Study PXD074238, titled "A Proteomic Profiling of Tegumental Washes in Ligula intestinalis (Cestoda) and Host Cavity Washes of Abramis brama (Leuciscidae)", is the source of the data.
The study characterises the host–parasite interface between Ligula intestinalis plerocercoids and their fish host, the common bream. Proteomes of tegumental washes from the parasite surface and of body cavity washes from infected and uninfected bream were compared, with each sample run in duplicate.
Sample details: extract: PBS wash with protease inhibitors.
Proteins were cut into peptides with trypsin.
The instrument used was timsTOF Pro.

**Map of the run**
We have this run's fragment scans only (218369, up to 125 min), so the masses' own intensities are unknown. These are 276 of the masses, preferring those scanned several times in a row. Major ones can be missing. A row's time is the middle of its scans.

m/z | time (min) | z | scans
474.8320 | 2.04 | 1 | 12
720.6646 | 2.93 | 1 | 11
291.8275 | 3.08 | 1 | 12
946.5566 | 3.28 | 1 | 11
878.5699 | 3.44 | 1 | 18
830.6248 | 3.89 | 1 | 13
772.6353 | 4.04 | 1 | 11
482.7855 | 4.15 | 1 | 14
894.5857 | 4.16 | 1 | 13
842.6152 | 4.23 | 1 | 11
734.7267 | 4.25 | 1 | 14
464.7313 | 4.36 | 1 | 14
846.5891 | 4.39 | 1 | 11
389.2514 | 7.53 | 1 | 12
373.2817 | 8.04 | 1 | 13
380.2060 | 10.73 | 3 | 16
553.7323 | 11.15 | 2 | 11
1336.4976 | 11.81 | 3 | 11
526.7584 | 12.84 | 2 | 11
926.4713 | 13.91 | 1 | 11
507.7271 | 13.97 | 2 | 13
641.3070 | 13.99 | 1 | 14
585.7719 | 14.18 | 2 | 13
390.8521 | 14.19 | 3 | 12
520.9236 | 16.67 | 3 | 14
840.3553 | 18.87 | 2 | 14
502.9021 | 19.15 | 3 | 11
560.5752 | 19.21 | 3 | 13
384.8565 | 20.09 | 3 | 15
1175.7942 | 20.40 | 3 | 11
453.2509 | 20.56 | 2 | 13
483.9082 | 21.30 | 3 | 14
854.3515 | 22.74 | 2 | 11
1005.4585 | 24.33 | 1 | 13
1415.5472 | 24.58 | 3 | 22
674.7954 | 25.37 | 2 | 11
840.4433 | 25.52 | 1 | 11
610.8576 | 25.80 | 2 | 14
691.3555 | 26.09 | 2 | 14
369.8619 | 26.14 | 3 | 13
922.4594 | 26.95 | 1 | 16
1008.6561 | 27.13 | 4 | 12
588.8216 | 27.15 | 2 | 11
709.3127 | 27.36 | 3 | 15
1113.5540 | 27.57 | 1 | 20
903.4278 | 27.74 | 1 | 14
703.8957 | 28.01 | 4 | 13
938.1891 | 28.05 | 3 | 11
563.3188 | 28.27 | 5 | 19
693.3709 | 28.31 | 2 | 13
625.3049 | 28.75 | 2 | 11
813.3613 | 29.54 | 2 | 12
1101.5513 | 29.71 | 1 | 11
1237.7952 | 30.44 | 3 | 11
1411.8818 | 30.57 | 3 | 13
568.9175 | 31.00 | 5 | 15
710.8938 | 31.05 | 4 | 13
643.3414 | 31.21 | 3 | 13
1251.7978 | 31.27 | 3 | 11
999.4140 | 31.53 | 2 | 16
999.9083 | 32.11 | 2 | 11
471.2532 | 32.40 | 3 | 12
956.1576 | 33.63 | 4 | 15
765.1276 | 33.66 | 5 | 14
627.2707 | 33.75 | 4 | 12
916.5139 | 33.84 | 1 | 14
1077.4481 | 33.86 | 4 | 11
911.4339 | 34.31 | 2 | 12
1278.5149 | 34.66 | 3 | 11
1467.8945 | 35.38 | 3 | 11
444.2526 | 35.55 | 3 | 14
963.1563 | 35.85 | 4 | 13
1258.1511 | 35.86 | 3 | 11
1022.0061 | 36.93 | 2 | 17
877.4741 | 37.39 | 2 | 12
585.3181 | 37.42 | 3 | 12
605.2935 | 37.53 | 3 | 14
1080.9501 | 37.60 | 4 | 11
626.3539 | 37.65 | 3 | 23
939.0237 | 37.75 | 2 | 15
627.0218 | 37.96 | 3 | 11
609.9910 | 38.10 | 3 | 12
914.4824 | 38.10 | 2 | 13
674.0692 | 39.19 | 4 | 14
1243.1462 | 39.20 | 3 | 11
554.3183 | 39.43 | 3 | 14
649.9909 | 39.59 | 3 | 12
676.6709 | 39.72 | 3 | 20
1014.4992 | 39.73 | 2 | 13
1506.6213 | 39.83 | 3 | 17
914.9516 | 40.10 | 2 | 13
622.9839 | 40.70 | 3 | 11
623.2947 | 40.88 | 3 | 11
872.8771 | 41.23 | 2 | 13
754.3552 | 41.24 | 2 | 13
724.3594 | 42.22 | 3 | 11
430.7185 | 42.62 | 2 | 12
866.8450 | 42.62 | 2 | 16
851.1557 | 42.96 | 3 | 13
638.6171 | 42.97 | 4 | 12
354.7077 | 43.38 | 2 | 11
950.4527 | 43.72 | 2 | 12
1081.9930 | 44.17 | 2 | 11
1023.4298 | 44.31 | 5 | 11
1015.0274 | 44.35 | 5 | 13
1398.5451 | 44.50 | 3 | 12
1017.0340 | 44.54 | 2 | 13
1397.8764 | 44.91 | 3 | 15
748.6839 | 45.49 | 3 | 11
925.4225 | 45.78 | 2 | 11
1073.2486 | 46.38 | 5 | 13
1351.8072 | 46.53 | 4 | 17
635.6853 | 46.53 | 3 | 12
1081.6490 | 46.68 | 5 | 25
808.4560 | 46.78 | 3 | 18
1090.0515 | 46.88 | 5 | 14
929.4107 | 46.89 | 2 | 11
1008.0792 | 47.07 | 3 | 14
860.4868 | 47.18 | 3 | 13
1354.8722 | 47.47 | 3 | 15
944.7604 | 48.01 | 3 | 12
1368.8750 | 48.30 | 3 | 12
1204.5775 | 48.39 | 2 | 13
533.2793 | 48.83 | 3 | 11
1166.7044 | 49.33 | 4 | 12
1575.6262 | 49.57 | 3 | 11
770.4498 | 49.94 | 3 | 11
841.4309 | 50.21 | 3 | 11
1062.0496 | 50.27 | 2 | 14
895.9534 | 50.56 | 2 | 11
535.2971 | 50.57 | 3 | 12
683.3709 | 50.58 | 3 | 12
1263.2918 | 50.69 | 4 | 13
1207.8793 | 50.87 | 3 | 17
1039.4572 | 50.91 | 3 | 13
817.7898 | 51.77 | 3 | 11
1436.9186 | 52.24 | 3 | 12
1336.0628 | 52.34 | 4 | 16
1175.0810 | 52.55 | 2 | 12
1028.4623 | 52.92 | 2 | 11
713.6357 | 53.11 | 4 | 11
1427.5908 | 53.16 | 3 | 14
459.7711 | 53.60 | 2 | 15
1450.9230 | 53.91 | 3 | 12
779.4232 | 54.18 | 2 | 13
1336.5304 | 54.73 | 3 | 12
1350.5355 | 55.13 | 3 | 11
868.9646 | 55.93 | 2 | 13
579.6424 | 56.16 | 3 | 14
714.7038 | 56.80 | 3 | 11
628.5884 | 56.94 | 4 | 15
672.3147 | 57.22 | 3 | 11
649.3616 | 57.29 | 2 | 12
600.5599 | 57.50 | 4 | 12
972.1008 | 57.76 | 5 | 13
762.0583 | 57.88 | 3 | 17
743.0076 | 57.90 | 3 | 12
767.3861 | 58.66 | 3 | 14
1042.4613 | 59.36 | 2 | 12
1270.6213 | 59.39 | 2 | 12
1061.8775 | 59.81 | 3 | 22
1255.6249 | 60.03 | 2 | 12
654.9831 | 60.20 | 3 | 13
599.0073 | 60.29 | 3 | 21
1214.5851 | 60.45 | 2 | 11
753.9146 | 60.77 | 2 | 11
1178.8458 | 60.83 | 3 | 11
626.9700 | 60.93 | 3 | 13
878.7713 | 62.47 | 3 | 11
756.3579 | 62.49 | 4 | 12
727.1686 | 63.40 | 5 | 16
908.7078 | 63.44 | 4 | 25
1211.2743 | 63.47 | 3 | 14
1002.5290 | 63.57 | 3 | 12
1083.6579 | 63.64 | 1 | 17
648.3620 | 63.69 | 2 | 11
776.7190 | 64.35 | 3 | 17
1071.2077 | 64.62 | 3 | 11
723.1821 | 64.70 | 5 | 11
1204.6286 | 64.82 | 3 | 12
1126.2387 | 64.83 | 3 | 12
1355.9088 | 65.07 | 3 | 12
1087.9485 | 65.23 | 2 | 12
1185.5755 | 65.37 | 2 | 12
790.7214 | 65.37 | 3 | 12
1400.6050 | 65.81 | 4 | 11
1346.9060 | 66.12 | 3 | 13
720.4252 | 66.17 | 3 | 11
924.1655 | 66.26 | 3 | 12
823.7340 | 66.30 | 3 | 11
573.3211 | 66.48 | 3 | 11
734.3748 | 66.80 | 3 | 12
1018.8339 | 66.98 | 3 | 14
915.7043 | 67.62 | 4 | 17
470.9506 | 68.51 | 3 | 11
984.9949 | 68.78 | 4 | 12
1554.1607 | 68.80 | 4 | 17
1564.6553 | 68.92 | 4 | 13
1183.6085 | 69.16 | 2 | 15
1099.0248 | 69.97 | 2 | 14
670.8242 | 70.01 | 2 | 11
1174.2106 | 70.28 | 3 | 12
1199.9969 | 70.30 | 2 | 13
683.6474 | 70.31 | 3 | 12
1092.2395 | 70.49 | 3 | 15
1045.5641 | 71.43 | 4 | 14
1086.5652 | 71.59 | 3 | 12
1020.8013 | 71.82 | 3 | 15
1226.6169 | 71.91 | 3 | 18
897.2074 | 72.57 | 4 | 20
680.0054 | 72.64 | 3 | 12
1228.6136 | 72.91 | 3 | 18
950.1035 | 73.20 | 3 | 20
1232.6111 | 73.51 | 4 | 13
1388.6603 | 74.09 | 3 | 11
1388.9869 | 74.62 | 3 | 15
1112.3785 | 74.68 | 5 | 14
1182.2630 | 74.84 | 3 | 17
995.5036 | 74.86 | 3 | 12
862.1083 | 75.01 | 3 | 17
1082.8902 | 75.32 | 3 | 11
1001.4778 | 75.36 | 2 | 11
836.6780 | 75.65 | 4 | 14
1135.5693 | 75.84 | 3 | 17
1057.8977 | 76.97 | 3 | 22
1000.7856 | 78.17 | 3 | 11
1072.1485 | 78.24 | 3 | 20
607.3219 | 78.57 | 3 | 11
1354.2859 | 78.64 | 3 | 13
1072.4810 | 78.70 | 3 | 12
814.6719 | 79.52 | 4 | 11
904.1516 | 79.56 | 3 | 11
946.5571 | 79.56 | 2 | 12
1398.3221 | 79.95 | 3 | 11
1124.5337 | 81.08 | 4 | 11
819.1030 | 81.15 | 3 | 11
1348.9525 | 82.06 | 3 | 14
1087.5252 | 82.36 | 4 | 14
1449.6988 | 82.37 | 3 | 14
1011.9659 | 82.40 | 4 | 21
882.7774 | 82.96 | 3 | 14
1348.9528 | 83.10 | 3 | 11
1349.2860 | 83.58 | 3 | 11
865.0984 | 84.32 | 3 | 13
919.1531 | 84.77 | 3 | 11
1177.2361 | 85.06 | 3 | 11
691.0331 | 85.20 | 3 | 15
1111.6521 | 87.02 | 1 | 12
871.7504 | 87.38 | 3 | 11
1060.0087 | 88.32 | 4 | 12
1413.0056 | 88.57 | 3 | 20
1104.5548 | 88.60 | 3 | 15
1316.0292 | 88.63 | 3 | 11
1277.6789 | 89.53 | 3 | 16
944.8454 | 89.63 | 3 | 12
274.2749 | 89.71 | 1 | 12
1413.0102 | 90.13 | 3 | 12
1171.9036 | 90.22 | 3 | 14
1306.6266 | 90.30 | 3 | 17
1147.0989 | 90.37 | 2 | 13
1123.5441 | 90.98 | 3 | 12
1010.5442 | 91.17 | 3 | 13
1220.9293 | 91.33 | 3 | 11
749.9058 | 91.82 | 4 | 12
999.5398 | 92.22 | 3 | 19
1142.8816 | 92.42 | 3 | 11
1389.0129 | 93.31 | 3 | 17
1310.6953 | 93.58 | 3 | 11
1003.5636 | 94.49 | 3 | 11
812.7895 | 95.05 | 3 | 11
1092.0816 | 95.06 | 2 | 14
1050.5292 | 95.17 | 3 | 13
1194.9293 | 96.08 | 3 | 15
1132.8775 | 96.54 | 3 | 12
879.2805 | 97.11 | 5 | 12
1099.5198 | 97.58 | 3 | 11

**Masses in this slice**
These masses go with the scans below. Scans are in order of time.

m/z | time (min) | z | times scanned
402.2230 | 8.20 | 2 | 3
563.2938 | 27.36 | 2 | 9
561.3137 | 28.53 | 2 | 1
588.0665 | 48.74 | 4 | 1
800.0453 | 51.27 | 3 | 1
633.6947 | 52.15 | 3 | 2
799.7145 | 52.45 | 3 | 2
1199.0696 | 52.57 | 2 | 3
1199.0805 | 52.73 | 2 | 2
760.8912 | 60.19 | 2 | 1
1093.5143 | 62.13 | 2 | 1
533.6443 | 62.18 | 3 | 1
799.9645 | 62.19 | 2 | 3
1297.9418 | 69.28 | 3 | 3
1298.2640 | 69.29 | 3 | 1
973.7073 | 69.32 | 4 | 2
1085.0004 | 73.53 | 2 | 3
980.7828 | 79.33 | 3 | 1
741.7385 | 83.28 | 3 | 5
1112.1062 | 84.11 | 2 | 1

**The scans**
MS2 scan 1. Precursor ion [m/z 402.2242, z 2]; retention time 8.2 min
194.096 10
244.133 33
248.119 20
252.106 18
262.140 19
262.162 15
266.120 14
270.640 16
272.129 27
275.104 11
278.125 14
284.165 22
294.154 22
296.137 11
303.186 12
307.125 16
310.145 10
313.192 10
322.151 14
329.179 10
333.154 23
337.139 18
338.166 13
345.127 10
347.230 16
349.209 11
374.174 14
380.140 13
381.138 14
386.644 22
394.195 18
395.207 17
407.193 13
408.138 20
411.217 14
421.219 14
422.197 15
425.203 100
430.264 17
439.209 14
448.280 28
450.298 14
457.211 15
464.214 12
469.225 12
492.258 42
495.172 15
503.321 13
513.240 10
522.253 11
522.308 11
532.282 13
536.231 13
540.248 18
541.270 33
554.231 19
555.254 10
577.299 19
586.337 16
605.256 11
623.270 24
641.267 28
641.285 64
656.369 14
Matched peaks: no assignments
Candidates, best first: no confident match

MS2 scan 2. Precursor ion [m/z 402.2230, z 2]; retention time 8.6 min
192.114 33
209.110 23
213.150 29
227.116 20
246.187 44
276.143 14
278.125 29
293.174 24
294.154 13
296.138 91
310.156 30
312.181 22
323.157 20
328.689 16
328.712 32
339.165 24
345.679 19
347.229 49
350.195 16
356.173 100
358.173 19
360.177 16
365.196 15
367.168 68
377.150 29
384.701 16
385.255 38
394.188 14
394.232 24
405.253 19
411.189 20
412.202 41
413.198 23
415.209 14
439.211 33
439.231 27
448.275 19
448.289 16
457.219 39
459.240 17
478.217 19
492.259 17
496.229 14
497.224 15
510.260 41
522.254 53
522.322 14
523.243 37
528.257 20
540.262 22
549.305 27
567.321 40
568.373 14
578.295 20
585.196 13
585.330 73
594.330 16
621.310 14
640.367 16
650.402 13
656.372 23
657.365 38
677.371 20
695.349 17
Matched peaks: 293.174 (y5²⁺), 328.689 (y6²⁺), 347.229 (y3), 356.173 (b3), 439.211 (b4-H2O), 439.231 (int(HTSL)), 448.275 (y4), 457.219 (b4), 567.321 (y5-H2O), 585.330 (y5), 656.372 (y6)
Candidates, best first:
#1 FAHTSLK (30%)

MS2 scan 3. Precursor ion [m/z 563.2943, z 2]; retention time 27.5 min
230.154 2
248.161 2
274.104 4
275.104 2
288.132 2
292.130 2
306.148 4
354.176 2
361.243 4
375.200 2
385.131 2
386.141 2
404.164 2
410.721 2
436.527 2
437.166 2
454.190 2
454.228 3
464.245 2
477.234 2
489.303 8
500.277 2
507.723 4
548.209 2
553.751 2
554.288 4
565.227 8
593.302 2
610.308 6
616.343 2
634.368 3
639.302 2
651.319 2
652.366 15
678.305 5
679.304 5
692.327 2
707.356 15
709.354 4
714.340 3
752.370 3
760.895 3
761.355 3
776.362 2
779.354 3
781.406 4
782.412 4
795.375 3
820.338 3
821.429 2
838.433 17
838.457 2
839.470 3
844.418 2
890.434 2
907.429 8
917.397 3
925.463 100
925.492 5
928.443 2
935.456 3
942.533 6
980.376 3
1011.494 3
Matched peaks: 230.154 (y2-H2O), 248.161 (y2), 274.104 (int(SGE)), 292.130 (int(YQ)), 361.243 (y3), 410.721 (y7-H2O²⁺), 437.166 (int(SGEY)), 454.228 (y8-H2O²⁺), 489.303 (y4), 554.288 (precursor-H2O²⁺), 634.368 (y5-H2O), 652.366 (y5), 781.406 (y6), 838.433 (y7), 925.463 (y8)
Candidates, best first:
#1 SISGEYQLTK (99%)

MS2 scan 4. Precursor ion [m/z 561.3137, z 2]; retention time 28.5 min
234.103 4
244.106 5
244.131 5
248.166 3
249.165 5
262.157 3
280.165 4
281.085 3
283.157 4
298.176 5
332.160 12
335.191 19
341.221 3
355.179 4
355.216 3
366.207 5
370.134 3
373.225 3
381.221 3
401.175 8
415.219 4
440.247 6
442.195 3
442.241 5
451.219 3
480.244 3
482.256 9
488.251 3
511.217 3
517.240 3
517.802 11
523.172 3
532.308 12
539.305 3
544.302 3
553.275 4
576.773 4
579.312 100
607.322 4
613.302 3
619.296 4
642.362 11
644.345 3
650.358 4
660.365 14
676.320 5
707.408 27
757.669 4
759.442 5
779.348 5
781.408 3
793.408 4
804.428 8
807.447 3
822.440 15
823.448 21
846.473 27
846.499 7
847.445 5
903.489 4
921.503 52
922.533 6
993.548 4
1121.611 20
Matched peaks: 244.131 (int(DK)), 332.160 (int(PFS)), 335.191 (y3), 373.225 (int(KPF)), 415.219 (b4), 440.247 (int(VDKP)), 482.256 (y4), 488.251 (int(DKPF)), 517.802 (y9²⁺), 579.312 (y5), 707.408 (y6), 804.428 (y7-H2O), 822.440 (y7), 903.489 (y8-H2O), 921.503 (y8)
Candidates, best first:
#1 SLVDKPFSTK (99%)

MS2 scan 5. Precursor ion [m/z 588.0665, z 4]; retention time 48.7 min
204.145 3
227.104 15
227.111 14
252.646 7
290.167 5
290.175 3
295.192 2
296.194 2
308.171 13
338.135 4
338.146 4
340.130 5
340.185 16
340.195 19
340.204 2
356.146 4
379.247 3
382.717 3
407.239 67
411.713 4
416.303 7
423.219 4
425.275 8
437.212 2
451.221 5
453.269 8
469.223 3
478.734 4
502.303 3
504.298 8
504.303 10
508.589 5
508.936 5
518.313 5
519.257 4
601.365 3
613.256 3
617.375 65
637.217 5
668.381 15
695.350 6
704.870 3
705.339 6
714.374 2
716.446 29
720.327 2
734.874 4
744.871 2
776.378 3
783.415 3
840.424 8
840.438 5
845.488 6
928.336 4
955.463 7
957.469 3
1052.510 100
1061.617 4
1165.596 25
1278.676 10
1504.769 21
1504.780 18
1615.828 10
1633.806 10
Matched peaks: 227.104 (int(EP)), 252.646 (b5²⁺), 308.171 (b3), 338.135 (int(EPE-H2O)), 340.185 (int(PEI)), 356.146 (int(EPE)), 379.247 (a4), 407.239 (b4), 411.713 (y7-H2O²⁺), 416.303 (y3), 453.269 (int(PEIL)), 469.223 (y8-H2O²⁺), 504.298 (b5), 617.375 (b6), 637.217 (int(PDGDHD)), 668.381 (y5), 695.350 (y12-H2O²⁺), 716.446 (b7), 783.415 (y6), 840.438 (y7), 845.488 (b8), 955.463 (y8), 1052.510 (y9), 1165.596 (y10), 1278.676 (y11), 1504.780 (y13), 1615.828 (y14-H2O), 1633.806 (y14)
Candidates, best first:
#1 HGIVPIVEPEILPDGDHDLKR (99%)

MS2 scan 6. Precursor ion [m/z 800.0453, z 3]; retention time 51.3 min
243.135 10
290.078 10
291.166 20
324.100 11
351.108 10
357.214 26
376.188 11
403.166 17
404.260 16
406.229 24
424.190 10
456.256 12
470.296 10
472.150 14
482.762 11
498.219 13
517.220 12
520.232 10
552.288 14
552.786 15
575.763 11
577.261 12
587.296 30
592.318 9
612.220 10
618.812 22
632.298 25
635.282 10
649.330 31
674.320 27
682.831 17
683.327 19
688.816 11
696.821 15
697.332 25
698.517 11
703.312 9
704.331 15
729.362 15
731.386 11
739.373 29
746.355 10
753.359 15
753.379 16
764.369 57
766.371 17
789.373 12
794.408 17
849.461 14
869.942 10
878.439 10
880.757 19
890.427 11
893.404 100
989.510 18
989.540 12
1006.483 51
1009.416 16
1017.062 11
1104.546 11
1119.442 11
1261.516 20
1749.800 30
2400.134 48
Matched peaks: 291.166 (y3), 357.214 (b3), 376.188 (int(DFL)), 403.166 (int(C[+57.0215]EI)), 470.296 (b4), 552.288 (b10²⁺), 552.786 (b10²⁺+i), 592.318 (y6), 632.298 (b11²⁺), 649.330 (y7), 696.821 (b12²⁺), 746.355 (y8-H2O), 753.379 (b13²⁺), 764.369 (y8), 893.404 (y9), 989.540 (b9), 1006.483 (y10), 1749.800 (b15)
Candidates, best first:
#1 VKEIGSDFLNC[+57.0215]EIEN[+0.9840]GGMLGSK (99%)

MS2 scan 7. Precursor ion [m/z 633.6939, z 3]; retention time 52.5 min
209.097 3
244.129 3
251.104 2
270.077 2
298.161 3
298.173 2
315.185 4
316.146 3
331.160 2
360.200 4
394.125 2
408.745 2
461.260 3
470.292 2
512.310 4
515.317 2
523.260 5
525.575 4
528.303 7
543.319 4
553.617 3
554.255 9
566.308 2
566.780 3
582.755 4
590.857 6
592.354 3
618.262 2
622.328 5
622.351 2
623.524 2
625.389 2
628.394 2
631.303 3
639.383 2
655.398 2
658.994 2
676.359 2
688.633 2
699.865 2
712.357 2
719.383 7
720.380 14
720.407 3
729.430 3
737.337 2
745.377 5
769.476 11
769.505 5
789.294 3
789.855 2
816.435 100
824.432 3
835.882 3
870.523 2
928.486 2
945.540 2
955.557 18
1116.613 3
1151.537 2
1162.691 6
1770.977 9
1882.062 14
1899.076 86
Matched peaks: 244.129 (b2), 331.160 (b3), 360.200 (y3), 515.317 (a5), 523.260 (y4), 543.319 (b5), 590.857 (b10²⁺), 622.328 (y5), 622.351 (y10²⁺), 639.383 (b11²⁺), 719.383 (y6), 769.476 (b7), 816.435 (y7), 955.557 (b8), 1162.691 (b10-H2O), 1770.977 (y15), 1899.076 (precursor)
Candidates, best first:
#1 KN[+0.9840]SLVLLWKPPVYQGR (98%)

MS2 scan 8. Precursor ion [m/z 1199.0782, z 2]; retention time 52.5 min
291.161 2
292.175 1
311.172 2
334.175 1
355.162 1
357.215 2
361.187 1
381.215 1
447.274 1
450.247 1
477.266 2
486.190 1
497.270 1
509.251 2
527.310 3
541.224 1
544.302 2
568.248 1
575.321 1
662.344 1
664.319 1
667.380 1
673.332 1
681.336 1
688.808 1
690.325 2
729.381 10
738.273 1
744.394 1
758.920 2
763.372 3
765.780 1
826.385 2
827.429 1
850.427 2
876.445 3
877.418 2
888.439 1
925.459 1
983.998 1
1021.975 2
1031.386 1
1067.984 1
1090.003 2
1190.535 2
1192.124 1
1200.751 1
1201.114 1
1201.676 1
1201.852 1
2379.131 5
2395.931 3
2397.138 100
Matched peaks: 291.161 (y3), 357.215 (b3), 527.310 (b5), 729.381 (b7), 763.372 (y8), 826.385 (y15-NH3²⁺), 876.445 (b8), 2397.138 (precursor)
Candidates, best first:
#1 VKEIGSDFLNC[+57.0215]EIENGGMLGSK (90%)

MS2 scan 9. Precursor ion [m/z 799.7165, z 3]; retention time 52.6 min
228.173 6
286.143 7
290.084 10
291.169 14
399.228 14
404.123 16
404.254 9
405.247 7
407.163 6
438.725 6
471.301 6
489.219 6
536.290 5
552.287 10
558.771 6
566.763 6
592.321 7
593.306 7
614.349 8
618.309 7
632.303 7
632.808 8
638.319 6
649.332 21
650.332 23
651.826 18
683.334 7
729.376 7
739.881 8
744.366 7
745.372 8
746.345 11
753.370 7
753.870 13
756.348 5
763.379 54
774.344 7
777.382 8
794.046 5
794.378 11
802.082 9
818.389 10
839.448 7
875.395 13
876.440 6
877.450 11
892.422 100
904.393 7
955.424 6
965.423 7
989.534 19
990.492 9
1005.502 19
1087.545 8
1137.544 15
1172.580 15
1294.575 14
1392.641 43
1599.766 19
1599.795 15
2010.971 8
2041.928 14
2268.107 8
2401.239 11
The same neutral mass as scan 8, at another charge and at about the same time. Shared peaks include scan 8's b7, b8, y3 and y8.
Matched peaks: 228.173 (b2), 291.169 (y3), 404.123 (int(NC[+57.0215]E)), 404.254 (y4), 438.725 (b8²⁺), 552.287 (b10²⁺), 558.771 (y11-H2O²⁺), 592.321 (y6), 614.349 (b6), 632.303 (b11²⁺), 632.808 (b11²⁺+i), 649.332 (y7), 729.376 (b7), 744.366 (b13-H2O²⁺), 745.372 (y8-H2O), 746.345 (y8-NH3), 753.370 (b13²⁺), 763.379 (y8), 794.046 (precursor-NH3³⁺), 794.378 (precursor-NH3³⁺+i), 875.395 (y9-NH3), 876.440 (b8), 892.422 (y9), 955.424 (y18-H2O²⁺), 989.534 (b9), 1005.502 (y10), 1294.575 (y12), 1392.641 (b12)
Candidates, best first:
#1 VKEIGSDFLNC[+57.0215]EIENGGMLGSK (99%)

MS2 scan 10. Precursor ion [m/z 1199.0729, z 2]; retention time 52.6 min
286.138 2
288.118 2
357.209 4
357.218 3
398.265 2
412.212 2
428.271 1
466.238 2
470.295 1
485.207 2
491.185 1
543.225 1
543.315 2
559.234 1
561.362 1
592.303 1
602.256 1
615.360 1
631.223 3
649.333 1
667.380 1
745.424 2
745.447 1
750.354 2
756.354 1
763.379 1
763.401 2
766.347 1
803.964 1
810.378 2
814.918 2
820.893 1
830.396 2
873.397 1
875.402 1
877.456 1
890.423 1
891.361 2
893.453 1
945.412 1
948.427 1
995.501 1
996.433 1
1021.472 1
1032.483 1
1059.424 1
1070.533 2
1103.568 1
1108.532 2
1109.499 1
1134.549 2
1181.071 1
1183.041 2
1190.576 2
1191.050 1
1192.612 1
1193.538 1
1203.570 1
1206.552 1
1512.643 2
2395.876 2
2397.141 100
Against scan 6, the neutral mass is about 0.98 Da lighter. Recurring here: scan 6's b3, b4, y6 and y7. Moved by the same mass: that scan's y8 to 763.379.
Matched peaks: 357.209 (b3), 470.295 (b4), 592.303 (y6), 649.333 (y7), 763.379 (y8), 875.402 (y9-NH3), 1103.568 (b10), 1134.549 (y11), 1190.576 (precursor-NH3²⁺), 2397.141 (precursor)
Candidates, best first:
#1 VKEIGSDFLNC[+57.0215]EIENGGMLGSK (90%)

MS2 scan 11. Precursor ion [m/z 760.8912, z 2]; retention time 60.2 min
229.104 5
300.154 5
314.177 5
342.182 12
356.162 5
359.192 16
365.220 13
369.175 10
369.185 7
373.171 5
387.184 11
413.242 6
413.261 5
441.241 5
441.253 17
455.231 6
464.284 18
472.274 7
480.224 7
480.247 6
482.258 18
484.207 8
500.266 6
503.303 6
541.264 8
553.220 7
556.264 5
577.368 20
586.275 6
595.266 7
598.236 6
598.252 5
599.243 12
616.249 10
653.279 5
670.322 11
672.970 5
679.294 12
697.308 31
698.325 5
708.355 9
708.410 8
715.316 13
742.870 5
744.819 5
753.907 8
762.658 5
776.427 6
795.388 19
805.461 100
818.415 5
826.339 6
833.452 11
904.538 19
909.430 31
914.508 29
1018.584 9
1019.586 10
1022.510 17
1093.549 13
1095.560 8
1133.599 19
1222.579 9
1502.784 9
Matched peaks: 342.182 (int(PMI)), 359.192 (a4), 365.220 (y3), 369.175 (b4-H2O), 373.171 (int(SGLD)), 387.184 (b4), 441.253 (int(VPMI)), 464.284 (y4), 484.207 (b5-H2O), 577.368 (y5), 598.252 (b6-H2O), 616.249 (b6), 697.308 (b7-H2O), 708.410 (y6), 715.316 (b7), 805.461 (y7), 904.538 (y8), 1018.584 (y9), 1019.586 (y9+i), 1133.599 (y10)
Candidates, best first:
#1 ESGLDNVPMIVFAK with an M+1 precursor (99%)

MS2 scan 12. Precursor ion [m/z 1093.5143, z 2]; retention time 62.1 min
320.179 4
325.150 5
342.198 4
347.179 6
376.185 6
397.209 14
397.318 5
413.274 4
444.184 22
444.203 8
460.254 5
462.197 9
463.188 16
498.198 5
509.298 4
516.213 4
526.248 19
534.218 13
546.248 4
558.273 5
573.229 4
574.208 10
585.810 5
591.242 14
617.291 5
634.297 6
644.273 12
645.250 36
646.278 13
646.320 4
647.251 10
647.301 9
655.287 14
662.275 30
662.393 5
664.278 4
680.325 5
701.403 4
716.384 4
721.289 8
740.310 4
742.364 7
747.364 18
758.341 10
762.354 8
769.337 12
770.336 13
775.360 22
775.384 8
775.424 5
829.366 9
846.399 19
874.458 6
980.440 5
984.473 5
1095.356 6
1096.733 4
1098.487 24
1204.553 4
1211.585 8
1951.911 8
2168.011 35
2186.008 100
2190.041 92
Matched peaks: 397.209 (y3), 444.184 (b4-H2O), 462.197 (b4), 526.248 (y4), 573.229 (b5-H2O), 574.208 (b5-NH3), 591.242 (b5), 644.273 (b6-H2O), 645.250 (b6-NH3), 655.287 (y5), 662.275 (b6), 747.364 (a7), 758.341 (b7-NH3), 769.337 (y6), 775.360 (b7), 829.366 (b8-NH3), 846.399 (b8), 1098.487 (y9), 1211.585 (y10), 2186.008 (precursor)
Candidates, best first:
#1 QAFDEAIAELDTLNEESYK (99%)

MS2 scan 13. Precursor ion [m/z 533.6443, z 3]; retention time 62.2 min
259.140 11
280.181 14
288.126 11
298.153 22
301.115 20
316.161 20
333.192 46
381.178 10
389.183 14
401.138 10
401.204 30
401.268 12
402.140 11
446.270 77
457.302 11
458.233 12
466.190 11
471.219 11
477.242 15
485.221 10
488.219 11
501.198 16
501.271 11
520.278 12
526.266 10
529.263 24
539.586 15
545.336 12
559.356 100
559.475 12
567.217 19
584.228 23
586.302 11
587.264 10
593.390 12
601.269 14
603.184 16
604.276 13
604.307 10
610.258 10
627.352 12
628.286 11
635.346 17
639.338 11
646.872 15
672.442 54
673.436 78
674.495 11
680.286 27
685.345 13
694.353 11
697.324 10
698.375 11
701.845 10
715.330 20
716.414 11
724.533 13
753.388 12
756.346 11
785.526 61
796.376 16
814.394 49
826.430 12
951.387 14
Matched peaks: 259.140 (y2-NH3), 280.181 (y5²⁺), 301.115 (int(GQD)), 316.161 (y3-NH3), 333.192 (y3), 401.204 (b4), 446.270 (y4), 501.271 (a5), 529.263 (b5), 559.356 (y5), 672.442 (y6), 697.324 (b7-H2O), 715.330 (b7), 785.526 (y7), 796.376 (b8-H2O), 814.394 (b8)
Candidates, best first:
#1 TLEGQDAVIIILGTR (99%)

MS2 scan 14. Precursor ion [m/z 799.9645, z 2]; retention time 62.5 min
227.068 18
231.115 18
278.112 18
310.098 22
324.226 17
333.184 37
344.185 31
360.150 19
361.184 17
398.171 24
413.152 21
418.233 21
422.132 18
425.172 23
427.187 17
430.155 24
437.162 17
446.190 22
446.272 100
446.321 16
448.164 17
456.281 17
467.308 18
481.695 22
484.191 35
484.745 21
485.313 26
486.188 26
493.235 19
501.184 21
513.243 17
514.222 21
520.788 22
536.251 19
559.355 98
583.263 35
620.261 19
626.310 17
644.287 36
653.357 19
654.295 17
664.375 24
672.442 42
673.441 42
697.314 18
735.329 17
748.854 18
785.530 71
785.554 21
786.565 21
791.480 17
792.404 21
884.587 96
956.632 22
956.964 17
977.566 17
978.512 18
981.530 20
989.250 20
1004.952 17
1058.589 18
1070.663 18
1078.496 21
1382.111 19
Same neutral mass as scan 13, in a different charge state and at about the same time. Recurring here: scan 13's y3, y4, y5, y6 and y7.
Matched peaks: 333.184 (y3), 344.185 (b3), 430.155 (int(EGQD)), 446.272 (y4), 559.355 (y5), 644.287 (b6), 672.442 (y6), 697.314 (b7-H2O), 785.530 (y7), 884.587 (y8), 1070.663 (y10)
Candidates, best first:
#1 TLEGQDAVIIILGTR (99%)

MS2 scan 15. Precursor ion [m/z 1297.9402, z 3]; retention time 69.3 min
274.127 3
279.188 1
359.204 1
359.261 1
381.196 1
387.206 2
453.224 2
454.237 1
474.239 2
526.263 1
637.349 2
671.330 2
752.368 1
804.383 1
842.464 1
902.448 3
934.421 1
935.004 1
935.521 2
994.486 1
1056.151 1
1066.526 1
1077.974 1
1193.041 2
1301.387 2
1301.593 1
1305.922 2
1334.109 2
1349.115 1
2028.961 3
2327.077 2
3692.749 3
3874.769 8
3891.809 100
Matched peaks: 274.127 (b3), 387.206 (b4), 453.224 (y3), 474.239 (b5), 637.349 (y5), 671.330 (b7-H2O), 752.368 (y6), 902.448 (b9), 994.486 (y8), 2327.077 (b23), 3891.809 (precursor)
Candidates, best first:
#1 MAAISQSNVNLVGSHC[+57.0215]GVSIGEDGPSQMALEDLAMFR (90%)

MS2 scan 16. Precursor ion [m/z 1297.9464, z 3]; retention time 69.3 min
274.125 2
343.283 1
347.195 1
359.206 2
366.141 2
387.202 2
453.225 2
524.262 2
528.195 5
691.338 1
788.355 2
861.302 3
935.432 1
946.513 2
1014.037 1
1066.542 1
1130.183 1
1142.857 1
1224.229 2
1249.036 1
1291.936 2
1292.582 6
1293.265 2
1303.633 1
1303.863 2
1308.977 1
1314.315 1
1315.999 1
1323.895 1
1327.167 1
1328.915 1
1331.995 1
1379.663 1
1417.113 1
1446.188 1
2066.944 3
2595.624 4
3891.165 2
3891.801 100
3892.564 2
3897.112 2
Matched peaks: 387.202 (b4), 453.225 (y3), 524.262 (y4), 1291.936 (precursor-H2O³⁺), 2066.944 (y19), 3891.801 (precursor)
Candidates, best first:
#1 MAAISQSNVNLVGSHC[+57.0215]GVSIGEDGPSQMALEDLAMFR (60%)

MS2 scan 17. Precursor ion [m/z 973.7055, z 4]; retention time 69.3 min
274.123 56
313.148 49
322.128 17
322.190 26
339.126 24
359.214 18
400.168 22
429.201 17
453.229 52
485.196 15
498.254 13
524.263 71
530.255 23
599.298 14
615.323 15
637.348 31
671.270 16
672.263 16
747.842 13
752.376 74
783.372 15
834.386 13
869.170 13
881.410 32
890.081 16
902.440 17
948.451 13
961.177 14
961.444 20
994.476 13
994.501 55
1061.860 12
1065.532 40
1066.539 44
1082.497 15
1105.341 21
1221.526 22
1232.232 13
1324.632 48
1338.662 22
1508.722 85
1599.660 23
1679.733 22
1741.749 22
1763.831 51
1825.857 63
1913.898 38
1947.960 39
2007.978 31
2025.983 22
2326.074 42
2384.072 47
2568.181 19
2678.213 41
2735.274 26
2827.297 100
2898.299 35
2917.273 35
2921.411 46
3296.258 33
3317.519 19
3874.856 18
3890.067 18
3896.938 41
Same neutral mass as scan 15, in a different charge state and at about the same time. The peaks in common include scan 15's b3, b9, y3, y5, y6 and y8.
Matched peaks: 274.123 (b3), 313.148 (int(PSQ)), 322.190 (y2), 429.201 (int(ALED)), 453.229 (y3), 524.263 (y4), 637.348 (y5), 752.376 (y6), 783.372 (y14²⁺), 881.410 (y7), 902.440 (b9), 948.451 (b19-NH3²⁺), 994.501 (y8), 1065.532 (y9), 1066.539 (y9+i), 1324.632 (y11), 1508.722 (y13), 1825.857 (b18), 2007.978 (b20-H2O), 2025.983 (b20), 2384.072 (b24), 2568.181 (b26), 2678.213 (b27-H2O), 2827.297 (b28), 2898.299 (b29)
Candidates, best first:
#1 MAAISQSNVNLVGSHC[+57.0215]GVSIGEDGPSQMALEDLAMFR (90%)

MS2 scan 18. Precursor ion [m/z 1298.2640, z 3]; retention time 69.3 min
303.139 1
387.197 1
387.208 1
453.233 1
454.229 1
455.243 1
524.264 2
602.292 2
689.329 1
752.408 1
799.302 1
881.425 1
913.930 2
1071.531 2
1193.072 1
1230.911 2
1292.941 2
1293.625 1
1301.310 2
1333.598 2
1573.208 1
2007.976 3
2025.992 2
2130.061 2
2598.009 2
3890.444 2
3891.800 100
Matched peaks: 387.208 (b4), 453.233 (y3), 524.264 (y4), 602.292 (b6), 689.329 (b7), 881.425 (y7), 2007.976 (b20-H2O), 2025.992 (b20)
Candidates, best first:
#1 MAAISQSNVNLVGSHC[+57.0215]GVSIGEDGPSQMALEDLAMFR with an M+1 precursor (25%)
#2 MAAISQSNVN[+0.9840]LVGSHC[+57.0215]GVSIGEDGPSQMALEDLAMFR (10%)
#3 MAAISQSN[+0.9840]VNLVGSHC[+57.0215]GVSIGEDGPSQMALEDLAMFR (10%)
#4 MAAISQSNVNLVGSHC[+57.0215]GVSIGEDGPSQ[+0.9840]MALEDLAMFR (10%)

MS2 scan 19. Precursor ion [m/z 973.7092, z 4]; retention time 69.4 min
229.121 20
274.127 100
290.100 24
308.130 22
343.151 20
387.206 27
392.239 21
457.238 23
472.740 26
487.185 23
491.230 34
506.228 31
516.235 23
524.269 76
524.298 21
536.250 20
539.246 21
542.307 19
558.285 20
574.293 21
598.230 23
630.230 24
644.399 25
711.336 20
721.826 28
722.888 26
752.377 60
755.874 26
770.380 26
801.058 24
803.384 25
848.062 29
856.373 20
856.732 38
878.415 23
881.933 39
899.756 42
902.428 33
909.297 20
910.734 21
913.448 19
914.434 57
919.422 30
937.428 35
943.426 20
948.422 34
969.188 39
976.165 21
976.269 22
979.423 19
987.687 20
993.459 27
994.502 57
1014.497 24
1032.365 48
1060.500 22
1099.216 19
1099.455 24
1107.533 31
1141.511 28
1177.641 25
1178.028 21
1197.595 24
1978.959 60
Same neutral mass as scan 15, at another charge and at about the same time. Shared peaks include scan 15's b3, b4, b9, y6 and y8.
Matched peaks: 274.127 (b3), 387.206 (b4), 524.269 (y4), 752.377 (y6), 803.384 (b8), 902.428 (b9), 913.448 (b18²⁺), 948.422 (b19-NH3²⁺), 969.188 (precursor-H2O⁴⁺), 994.502 (y8)
Candidates, best first:
#1 MAAISQSNVNLVGSHC[+57.0215]GVSIGEDGPSQMALEDLAMFR (60%)

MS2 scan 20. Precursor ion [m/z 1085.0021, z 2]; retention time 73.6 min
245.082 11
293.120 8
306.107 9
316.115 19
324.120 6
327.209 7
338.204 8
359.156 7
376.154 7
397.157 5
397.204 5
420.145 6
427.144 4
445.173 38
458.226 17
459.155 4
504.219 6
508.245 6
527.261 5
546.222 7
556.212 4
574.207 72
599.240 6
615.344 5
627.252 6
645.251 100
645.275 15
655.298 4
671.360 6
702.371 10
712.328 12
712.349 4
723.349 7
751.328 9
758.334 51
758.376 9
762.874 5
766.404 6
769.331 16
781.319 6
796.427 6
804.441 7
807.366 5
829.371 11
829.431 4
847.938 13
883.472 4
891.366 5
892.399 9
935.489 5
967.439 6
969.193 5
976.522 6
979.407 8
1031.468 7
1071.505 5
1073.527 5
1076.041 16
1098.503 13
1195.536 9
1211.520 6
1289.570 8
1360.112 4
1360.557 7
Against scan 12, this peptide measures about 17.02 Da lighter. Shared peaks include that scan's y3, y5, y6 and y9. Moved by the same mass: scan 12's b4 to 445.173, b5 to 574.207, b6 to 645.251, b7 to 758.334, b8 to 829.371.
Matched peaks: 316.115 (int(DEA)), 397.204 (y3), 445.173 (b4), 458.226 (int(TLNE)), 508.245 (y4-H2O), 546.222 (a5), 556.212 (b5-H2O), 574.207 (b5), 627.252 (b6-H2O), 645.251 (b6), 655.298 (y5), 751.328 (y6-H2O), 758.334 (b7), 762.874 (y13²⁺), 769.331 (y6), 829.371 (b8), 1071.505 (b10), 1098.503 (y9)
Candidates, best first:
#1 [-17.0265]-QAFDEAIAELDTLNEESYK (99%)

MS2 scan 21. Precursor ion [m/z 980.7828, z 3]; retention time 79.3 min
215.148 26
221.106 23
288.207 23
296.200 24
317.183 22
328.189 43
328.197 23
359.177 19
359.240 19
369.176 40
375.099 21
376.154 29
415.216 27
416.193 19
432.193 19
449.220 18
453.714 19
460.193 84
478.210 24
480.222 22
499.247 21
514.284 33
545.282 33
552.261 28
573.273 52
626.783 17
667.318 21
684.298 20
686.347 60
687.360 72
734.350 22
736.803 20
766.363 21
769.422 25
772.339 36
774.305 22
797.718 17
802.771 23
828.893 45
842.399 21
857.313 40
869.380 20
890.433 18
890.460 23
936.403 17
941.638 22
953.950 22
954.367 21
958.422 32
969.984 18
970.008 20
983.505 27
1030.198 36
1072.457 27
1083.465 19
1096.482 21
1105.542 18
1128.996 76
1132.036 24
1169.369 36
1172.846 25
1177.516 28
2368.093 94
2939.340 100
Matched peaks: 328.189 (int(VLD)), 359.177 (int(MNL)), 415.216 (y3), 432.193 (a4), 460.193 (b4), 514.284 (y4), 573.273 (b5), 686.347 (b6), 890.433 (b8), 958.422 (y8), 2368.093 (y20)
Candidates, best first:
#1 IEGC[+57.0215]IIGFDEYMNLVLDDAEEVHMK (90%)

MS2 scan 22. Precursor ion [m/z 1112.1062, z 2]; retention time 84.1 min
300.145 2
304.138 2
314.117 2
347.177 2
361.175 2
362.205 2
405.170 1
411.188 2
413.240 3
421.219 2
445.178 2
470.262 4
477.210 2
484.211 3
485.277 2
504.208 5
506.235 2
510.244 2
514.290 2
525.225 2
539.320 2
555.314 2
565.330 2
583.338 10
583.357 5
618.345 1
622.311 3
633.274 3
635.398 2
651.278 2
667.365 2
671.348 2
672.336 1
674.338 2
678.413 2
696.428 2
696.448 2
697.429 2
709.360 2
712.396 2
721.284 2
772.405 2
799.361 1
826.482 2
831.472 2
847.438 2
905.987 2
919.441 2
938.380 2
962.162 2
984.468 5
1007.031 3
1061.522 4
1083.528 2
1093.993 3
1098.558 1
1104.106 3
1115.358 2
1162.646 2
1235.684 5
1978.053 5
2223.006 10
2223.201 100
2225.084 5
Matched peaks: 413.240 (b4), 470.262 (b5), 565.330 (b6-H2O), 583.338 (b6), 618.345 (y10²⁺), 635.398 (y5), 678.413 (b7-H2O), 696.428 (b7), 905.987 (y15²⁺), 1007.031 (y17²⁺), 1235.684 (y10), 2223.201 (precursor)
Candidates, best first:
#1 IPTTGIIEYPFDLQSIIFR (90%)

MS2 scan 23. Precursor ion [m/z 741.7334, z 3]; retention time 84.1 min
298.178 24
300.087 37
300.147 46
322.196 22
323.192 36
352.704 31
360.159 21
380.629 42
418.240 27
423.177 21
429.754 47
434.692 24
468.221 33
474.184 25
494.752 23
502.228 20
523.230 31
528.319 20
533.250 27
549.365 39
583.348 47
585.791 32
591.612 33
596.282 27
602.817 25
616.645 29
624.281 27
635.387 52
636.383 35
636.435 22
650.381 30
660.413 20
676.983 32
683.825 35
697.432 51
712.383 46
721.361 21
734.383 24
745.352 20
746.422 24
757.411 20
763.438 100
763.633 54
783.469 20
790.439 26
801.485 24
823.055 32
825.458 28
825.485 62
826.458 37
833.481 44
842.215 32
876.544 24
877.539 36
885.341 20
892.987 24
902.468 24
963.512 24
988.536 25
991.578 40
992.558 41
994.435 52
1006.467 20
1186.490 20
Matched peaks: 418.240 (y3-NH3), 583.348 (b6), 635.387 (y5), 746.422 (y6-NH3), 763.438 (y6), 825.485 (b8), 876.544 (y7), 988.536 (b9)
Candidates, best first:
#1 IPTTGIIEYPFDLQSIIFR (90%)

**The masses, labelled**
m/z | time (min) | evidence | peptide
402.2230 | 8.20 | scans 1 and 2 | FAHTSLK (only a guess)
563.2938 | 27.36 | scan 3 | SISGEYQLTK
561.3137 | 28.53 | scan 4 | SLVDKPFSTK
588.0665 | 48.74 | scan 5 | HGIVPIVEPEILPDGDHDLKR
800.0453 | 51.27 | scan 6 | VKEIGSDFLNC[+57.0215]EIEN[+0.9840]GGMLGSK
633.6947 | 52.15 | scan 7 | KN[+0.9840]SLVLLWKPPVYQGR
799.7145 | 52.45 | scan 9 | VKEIGSDFLNC[+57.0215]EIENGGMLGSK
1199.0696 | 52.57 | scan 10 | VKEIGSDFLNC[+57.0215]EIENGGMLGSK
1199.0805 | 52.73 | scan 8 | VKEIGSDFLNC[+57.0215]EIENGGMLGSK
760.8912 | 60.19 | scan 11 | ESGLDNVPMIVFAK with an M+1 precursor
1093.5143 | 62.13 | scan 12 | QAFDEAIAELDTLNEESYK
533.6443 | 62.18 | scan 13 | TLEGQDAVIIILGTR
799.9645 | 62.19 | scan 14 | TLEGQDAVIIILGTR
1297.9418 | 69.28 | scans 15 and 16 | MAAISQSNVNLVGSHC[+57.0215]GVSIGEDGPSQMALEDLAMFR
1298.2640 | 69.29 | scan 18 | MAAISQSNVNLVGSHC[+57.0215]GVSIGEDGPSQMALEDLAMFR with an M+1 precursor (only a guess)
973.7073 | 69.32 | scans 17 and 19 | MAAISQSNVNLVGSHC[+57.0215]GVSIGEDGPSQMALEDLAMFR
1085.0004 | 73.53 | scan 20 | [-17.0265]-QAFDEAIAELDTLNEESYK
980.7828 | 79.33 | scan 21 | IEGC[+57.0215]IIGFDEYMNLVLDDAEEVHMK
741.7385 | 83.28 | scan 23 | IPTTGIIEYPFDLQSIIFR
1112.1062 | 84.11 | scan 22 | IPTTGIIEYPFDLQSIIFR